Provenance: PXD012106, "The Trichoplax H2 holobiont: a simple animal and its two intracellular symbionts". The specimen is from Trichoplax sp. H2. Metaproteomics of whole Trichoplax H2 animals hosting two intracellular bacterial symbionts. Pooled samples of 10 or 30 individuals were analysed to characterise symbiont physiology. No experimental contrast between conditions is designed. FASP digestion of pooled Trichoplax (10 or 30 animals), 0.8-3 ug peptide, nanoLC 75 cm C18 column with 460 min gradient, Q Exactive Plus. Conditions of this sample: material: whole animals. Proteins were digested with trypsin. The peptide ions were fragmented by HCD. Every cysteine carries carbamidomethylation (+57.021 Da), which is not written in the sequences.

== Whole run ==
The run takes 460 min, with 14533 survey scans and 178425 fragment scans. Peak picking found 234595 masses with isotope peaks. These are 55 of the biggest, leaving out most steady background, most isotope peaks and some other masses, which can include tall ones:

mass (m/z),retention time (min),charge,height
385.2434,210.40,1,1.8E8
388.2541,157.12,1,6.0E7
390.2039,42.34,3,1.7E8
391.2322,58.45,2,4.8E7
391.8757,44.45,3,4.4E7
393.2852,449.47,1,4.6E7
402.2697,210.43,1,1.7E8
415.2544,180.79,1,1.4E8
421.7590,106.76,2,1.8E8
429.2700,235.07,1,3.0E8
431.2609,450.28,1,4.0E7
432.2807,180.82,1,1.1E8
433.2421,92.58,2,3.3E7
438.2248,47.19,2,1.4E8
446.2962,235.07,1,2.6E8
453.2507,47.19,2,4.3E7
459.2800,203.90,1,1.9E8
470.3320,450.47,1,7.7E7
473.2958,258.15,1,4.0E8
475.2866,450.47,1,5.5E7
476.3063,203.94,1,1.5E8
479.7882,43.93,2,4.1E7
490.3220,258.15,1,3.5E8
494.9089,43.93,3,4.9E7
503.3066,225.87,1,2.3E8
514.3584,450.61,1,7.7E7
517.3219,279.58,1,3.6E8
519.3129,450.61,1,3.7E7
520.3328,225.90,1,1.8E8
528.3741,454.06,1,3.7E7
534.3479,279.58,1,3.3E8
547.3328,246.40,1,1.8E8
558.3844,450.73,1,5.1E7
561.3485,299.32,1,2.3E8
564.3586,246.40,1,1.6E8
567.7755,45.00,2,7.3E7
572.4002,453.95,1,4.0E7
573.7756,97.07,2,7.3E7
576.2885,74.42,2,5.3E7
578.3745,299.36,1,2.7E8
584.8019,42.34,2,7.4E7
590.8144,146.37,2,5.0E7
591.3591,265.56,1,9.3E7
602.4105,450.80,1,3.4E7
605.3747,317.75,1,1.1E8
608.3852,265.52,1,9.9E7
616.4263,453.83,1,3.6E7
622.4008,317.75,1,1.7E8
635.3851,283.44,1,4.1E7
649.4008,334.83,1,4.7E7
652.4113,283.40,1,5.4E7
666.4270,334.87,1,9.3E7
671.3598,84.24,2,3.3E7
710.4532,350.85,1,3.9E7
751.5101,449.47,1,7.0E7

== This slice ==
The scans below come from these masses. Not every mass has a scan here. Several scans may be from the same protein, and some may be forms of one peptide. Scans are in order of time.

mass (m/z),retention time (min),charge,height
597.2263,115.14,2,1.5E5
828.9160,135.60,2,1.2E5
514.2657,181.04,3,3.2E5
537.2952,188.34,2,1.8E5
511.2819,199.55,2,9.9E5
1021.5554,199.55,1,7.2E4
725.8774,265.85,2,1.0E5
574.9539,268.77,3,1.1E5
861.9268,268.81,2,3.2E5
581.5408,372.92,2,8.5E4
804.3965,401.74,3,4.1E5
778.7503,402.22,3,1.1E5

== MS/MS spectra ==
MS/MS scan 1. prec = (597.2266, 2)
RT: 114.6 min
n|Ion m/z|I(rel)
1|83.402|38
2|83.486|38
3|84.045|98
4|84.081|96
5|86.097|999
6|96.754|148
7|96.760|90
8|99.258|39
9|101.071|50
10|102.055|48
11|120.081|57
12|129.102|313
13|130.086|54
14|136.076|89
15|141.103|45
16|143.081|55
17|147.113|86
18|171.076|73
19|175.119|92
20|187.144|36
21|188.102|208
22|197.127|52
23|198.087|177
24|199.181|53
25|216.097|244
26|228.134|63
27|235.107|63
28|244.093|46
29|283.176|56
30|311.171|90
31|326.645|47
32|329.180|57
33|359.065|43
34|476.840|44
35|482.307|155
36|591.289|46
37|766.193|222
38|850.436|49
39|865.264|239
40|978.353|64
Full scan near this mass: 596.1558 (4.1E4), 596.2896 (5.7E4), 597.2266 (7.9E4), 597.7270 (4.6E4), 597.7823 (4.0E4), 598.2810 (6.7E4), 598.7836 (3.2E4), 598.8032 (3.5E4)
Putative IDs: unidentified

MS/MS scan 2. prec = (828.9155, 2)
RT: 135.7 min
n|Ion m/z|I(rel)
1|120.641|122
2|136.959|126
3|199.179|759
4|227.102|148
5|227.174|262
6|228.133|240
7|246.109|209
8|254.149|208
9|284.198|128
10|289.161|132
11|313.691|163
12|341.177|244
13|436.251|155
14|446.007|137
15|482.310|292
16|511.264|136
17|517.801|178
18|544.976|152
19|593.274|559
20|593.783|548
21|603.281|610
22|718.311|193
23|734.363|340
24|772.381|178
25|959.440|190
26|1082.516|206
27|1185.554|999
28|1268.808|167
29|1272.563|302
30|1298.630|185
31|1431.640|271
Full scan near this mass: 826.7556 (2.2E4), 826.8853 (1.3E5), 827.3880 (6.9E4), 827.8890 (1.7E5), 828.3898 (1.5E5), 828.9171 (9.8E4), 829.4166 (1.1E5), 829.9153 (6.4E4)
Putative IDs:
- ILGTSPEQIDNAENR (confidence 0.99)
Protein: Multifunctional protein CAD (TRIADDRAFT_29177, B3S4V3, Trichoplax adhaerens)
Marked peaks: 289.16 -> y2 +NR, 603.28 -> y5 +NAE, 718.31 -> y6 +D, 959.44 -> y8 +QI, 1185.55 -> y10 +PE, 593.27 -> y10^2, 1272.56 -> y11 +S, 772.38 -> y14^2 +LGT, 227.17 -> b2 +IL, 284.20 -> b3 +G, 199.18 -> a2, 227.10 -> int. PE, 246.11 -> int. GTS

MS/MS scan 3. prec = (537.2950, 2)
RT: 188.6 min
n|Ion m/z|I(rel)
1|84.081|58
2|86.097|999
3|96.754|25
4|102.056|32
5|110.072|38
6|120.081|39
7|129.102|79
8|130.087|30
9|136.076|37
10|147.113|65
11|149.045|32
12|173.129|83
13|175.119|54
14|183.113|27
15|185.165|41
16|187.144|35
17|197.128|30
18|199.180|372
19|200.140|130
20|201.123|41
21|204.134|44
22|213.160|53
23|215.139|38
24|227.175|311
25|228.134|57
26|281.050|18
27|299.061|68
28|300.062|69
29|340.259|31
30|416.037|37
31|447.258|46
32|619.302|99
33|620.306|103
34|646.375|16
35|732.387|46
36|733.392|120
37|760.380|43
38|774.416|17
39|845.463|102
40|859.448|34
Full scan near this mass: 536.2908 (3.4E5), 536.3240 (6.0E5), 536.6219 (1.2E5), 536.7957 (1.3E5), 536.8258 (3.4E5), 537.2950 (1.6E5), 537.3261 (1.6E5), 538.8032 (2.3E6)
Putative IDs:
- LTVEDIVER (confidence 0.90)
Protein: Multifunctional protein CAD (TRIADDRAFT_29177, B3S4V3, Trichoplax adhaerens)
Marked peaks: 175.12 -> y1 +R, 760.38 -> y6, 859.45 -> y7 +V, 215.14 -> b2 +LT, 197.13 -> b2-H2O, 187.14 -> a2, 86.10 -> imm(L/I), 102.06 -> imm(E)

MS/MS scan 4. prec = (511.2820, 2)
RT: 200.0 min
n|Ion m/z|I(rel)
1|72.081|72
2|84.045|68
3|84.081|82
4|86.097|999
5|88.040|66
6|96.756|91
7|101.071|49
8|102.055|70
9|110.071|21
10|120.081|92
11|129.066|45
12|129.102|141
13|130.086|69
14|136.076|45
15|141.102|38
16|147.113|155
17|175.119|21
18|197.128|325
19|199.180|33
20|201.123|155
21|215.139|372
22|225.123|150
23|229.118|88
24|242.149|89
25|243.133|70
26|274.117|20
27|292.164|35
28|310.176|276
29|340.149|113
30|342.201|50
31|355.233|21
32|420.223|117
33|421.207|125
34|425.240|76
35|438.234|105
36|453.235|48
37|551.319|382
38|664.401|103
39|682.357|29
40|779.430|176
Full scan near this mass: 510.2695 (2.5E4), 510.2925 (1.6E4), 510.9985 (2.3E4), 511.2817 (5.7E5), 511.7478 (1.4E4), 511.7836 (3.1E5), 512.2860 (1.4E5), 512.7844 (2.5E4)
Putative IDs:
- ELDLLQYK (confidence 0.99)
Protein: Methyltransferase type 11 domain-containing protein (TRIADDRAFT_57054, B3S0H9, Trichoplax adhaerens)
Marked peaks: 147.11 -> y1 +K, 310.18 -> y2 +Y, 438.23 -> y3 +Q, 551.32 -> y4 +L, 664.40 -> y5 +L, 779.43 -> y6 +D, 243.13 -> b2 +EL, 129.10 -> y1-H2O, 130.09 -> y1-NH3, 292.16 -> y2-H2O, 420.22 -> y3-H2O, 421.21 -> y3-NH3, 225.12 -> b2-H2O, 340.15 -> b3-H2O, 453.24 -> b4-H2O, 102.06 -> a1, 215.14 -> a2, 201.12 -> int. LD-CO, 229.12 -> int. LD, 242.15 -> int. LQ, 342.20 -> int. LDL, 355.23 -> int. LLQ, 84.05 -> imm(E-H2O), 84.08 -> imm(K-NH3), 86.10 -> imm(L/I), 88.04 -> imm(D), 101.07 -> imm(Q), 136.08 -> imm(Y)

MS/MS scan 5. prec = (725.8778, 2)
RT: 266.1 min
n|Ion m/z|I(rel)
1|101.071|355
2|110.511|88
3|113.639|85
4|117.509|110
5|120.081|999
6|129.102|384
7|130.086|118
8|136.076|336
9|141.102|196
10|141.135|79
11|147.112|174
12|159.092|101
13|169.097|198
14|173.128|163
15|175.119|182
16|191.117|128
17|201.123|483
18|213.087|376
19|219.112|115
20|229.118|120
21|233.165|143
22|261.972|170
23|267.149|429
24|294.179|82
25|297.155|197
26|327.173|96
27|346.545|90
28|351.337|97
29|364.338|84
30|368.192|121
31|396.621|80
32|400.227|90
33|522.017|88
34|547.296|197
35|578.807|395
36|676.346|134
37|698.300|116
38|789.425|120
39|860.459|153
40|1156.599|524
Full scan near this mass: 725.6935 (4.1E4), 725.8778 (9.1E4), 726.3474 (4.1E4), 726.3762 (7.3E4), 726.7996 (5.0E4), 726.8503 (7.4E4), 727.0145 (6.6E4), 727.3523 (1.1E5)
Putative IDs:
- FFPAQALEFPQR (confidence 0.99)
Protein: Methyltransferase type 11 domain-containing protein (TRIADDRAFT_57054, B3S0H9, Trichoplax adhaerens)
Marked peaks: 175.12 -> y1 +R, 400.23 -> y3 +PQ, 547.30 -> y4 +F, 676.35 -> y5 +E, 789.43 -> y6 +L, 860.46 -> y7 +A, 1156.60 -> y10 +PAQ, 578.81 -> y10^2, 267.15 -> a2, 297.16 -> int. PAQ, 368.19 -> int. PAQA, 101.07 -> imm(Q), 120.08 -> imm(F)

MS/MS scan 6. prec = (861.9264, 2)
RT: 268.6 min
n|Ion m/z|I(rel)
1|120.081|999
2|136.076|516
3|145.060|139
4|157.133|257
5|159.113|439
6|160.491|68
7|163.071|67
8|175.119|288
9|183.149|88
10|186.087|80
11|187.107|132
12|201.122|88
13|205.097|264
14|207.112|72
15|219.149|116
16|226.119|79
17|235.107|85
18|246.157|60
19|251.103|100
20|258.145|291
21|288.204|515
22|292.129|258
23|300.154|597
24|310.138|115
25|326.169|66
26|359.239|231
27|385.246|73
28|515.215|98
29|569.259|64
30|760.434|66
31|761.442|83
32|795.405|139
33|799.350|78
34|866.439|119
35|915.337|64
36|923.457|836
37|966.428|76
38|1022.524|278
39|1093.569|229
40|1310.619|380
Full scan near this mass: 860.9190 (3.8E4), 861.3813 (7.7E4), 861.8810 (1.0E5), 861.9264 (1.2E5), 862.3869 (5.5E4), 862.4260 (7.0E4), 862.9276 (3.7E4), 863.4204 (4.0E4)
Putative IDs:
- ALDIGCAVGASSFDLAR (confidence 0.99)
Protein: Methyltransferase type 11 domain-containing protein (TRIADDRAFT_57054, B3S0H9, Trichoplax adhaerens)
Marked peaks: 175.12 -> y1 +R, 246.16 -> y2 +A, 359.24 -> y3 +L, 795.41 -> y7, 866.44 -> y8 +A, 923.46 -> y9 +G, 1022.52 -> y10 +V, 1093.57 -> y11 +A, 1310.62 -> y13 +GC, 300.15 -> b3 +ALD, 157.13 -> a2, 207.11 -> int. SF-CO, 235.11 -> int. SF, 120.08 -> imm(F)

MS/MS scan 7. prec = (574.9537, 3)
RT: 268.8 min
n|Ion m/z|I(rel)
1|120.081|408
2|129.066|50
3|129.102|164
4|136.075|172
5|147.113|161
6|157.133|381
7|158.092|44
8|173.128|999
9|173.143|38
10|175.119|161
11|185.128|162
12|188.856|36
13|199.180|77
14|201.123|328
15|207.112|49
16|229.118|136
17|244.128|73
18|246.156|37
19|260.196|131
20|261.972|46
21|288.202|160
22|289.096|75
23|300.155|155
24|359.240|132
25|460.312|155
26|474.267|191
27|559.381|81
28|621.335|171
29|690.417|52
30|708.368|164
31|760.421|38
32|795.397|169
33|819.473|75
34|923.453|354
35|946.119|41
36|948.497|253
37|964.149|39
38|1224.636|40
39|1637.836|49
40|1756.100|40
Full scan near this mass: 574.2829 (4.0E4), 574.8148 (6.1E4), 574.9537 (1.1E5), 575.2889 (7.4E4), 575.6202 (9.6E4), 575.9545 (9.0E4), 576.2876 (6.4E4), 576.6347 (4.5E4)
Same neutral mass as scan 6, at another charge and at about the same time. The peaks in common include that scan's b3, y1, y2, y3, y7 and y9.
Putative IDs:
- ALDIGCAVGASSFDLAR (confidence 0.99)
Protein: Methyltransferase type 11 domain-containing protein (TRIADDRAFT_57054, B3S0H9, Trichoplax adhaerens)
Marked peaks: 175.12 -> y1 +R, 246.16 -> y2 +A, 359.24 -> y3 +L, 474.27 -> y4 +D, 621.34 -> y5 +F, 708.37 -> y6 +S, 795.40 -> y7 +S, 923.45 -> y9 +GA, 185.13 -> b2 +AL, 300.16 -> b3 +D, 158.09 -> y1-NH3, 157.13 -> a2, 129.07 -> int. GA, 201.12 -> int. LD-CO, 229.12 -> int. LD, 289.10 -> int. GCA, 120.08 -> imm(F)

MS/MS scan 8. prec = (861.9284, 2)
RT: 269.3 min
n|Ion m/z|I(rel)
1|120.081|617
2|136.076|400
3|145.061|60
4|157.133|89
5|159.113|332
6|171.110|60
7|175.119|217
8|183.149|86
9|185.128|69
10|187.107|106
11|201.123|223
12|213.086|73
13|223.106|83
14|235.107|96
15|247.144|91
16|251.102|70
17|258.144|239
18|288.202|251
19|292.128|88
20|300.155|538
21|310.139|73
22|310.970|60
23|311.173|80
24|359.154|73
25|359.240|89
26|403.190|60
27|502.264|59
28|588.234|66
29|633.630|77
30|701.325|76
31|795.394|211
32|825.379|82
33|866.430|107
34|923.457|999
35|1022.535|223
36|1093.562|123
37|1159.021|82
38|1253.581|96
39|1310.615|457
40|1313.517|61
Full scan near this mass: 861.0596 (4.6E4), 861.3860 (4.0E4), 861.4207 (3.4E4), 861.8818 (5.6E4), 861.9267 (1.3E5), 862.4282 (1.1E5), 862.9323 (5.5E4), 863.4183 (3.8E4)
The same neutral mass as scan 7, in a different charge state. The peaks in common include that scan's b2, b3, y1, y3, y7 and y9.
Putative IDs:
- ALDIGCAVGASSFDLAR (confidence 0.99)
Protein: Methyltransferase type 11 domain-containing protein (TRIADDRAFT_57054, B3S0H9, Trichoplax adhaerens)
Marked peaks: 175.12 -> y1 +R, 359.24 -> y3 +LA, 795.39 -> y7, 866.43 -> y8 +A, 923.46 -> y9 +G, 1093.56 -> y11 +AV, 1253.58 -> y12 +C, 1310.62 -> y13 +G, 185.13 -> b2 +AL, 300.16 -> b3 +D, 701.33 -> b7, 157.13 -> a2, 235.11 -> int. SF, 120.08 -> imm(F)

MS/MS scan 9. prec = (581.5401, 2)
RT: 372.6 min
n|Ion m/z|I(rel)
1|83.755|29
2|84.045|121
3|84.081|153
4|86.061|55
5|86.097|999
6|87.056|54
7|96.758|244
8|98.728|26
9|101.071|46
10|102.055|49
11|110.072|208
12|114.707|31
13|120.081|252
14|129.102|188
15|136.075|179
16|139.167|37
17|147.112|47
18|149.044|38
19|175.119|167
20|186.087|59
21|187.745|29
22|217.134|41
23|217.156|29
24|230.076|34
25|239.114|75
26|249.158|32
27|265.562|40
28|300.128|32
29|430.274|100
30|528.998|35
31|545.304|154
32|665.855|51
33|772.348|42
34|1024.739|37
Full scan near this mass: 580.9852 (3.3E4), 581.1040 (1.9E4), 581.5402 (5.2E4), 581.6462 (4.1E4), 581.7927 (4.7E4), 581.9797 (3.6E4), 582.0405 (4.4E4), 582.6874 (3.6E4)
Putative IDs: unknown

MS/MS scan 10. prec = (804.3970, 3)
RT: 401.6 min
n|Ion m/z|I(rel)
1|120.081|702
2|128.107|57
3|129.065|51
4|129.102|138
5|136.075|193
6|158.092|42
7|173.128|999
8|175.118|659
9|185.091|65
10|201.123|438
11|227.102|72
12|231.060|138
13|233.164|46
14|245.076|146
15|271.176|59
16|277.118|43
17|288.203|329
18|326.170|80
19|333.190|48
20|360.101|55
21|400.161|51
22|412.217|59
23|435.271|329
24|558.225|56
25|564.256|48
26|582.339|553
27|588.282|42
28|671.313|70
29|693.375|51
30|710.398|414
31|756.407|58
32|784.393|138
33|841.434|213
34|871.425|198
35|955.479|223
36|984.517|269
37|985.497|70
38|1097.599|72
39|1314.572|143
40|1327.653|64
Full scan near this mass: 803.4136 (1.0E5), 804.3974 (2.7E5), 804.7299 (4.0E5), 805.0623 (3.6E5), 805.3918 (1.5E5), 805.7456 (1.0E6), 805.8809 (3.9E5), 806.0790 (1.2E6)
Putative IDs:
- SILGTHFDLIDDENMQFFIR (confidence 0.99)
Protein: Methyltransferase type 11 domain-containing protein (TRIADDRAFT_57054, B3S0H9, Trichoplax adhaerens)
Marked peaks: 175.12 -> y1 +R, 288.20 -> y2 +I, 435.27 -> y3 +F, 582.34 -> y4 +F, 710.40 -> y5 +Q, 841.43 -> y6 +M, 955.48 -> y7 +N, 1314.57 -> y10 +DDE, 201.12 -> b2 +SI, 756.41 -> b7, 871.43 -> b8 +D, 984.52 -> b9 +L, 1097.60 -> b10 +I, 1327.65 -> b12 +DD, 158.09 -> y1-NH3, 271.18 -> y2-NH3, 693.38 -> y5-NH3, 173.13 -> a2, 231.06 -> int. DD, 245.08 -> int. DE, 360.10 -> int. DDE, 400.16 -> int. HFD, 120.08 -> imm(F)

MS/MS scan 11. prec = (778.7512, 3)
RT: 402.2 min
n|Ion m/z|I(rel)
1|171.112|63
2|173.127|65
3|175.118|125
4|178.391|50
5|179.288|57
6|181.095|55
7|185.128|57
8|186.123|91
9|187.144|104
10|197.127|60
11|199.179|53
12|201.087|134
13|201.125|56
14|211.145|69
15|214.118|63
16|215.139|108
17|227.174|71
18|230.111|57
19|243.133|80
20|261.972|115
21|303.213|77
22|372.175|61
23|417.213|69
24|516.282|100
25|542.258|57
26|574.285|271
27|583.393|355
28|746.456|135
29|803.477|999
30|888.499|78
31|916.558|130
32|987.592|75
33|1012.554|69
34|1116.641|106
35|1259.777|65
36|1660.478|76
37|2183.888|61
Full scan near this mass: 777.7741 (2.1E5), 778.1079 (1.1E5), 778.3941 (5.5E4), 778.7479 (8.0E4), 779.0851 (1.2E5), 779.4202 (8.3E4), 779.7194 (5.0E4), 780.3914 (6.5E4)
Putative IDs:
- VAYTVDEAINAAEALGYPVLVR (confidence 0.90)
Protein: Multifunctional protein CAD (TRIADDRAFT_29177, B3S4V3, Trichoplax adhaerens)
Marked peaks: 175.12 -> y1 +R, 583.39 -> y5, 746.46 -> y6 +Y, 803.48 -> y7 +G, 916.56 -> y8 +L, 987.59 -> y9 +A, 1116.64 -> y10 +E, 171.11 -> b2 +VA, 417.21 -> b4-H2O, 516.28 -> b5-H2O, 185.13 -> int. AI, 197.13 -> int. PV, 201.09 -> int. EA

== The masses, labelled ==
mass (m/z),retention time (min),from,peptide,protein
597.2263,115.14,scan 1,unknown,-
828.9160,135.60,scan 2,ILGTSPEQIDNAENR,Multifunctional protein CAD (B3S4V3)
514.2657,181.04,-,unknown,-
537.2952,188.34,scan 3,LTVEDIVER,Multifunctional protein CAD (B3S4V3)
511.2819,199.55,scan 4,ELDLLQYK,Methyltransferase type 11 domain-containing protein (B3S0H9)
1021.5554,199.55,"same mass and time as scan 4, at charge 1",ELDLLQYK,Methyltransferase type 11 domain-containing protein (B3S0H9)
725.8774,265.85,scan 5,FFPAQALEFPQR,Methyltransferase type 11 domain-containing protein (B3S0H9)
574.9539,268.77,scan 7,ALDIGCAVGASSFDLAR,Methyltransferase type 11 domain-containing protein (B3S0H9)
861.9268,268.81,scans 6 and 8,ALDIGCAVGASSFDLAR,Methyltransferase type 11 domain-containing protein (B3S0H9)
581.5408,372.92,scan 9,unknown,-
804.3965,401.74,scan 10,SILGTHFDLIDDENMQFFIR,Methyltransferase type 11 domain-containing protein (B3S0H9)
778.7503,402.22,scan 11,VAYTVDEAINAAEALGYPVLVR,Multifunctional protein CAD (B3S4V3)

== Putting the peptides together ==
- Scans 2, 3 and 11: 3 peptides of Multifunctional protein CAD (TRIADDRAFT_29177, B3S4V3, Trichoplax adhaerens). These scans cover residues 534-555, 1038-1052 and 1724-1732 of its 2200 residues.
- Scans 4, 5, 6, 7, 8 and 10: 4 peptides of Methyltransferase type 11 domain-containing protein (TRIADDRAFT_57054, B3S0H9, Trichoplax adhaerens). These scans cover residues 65-84, 101-117 and 258-277 of its 298 residues.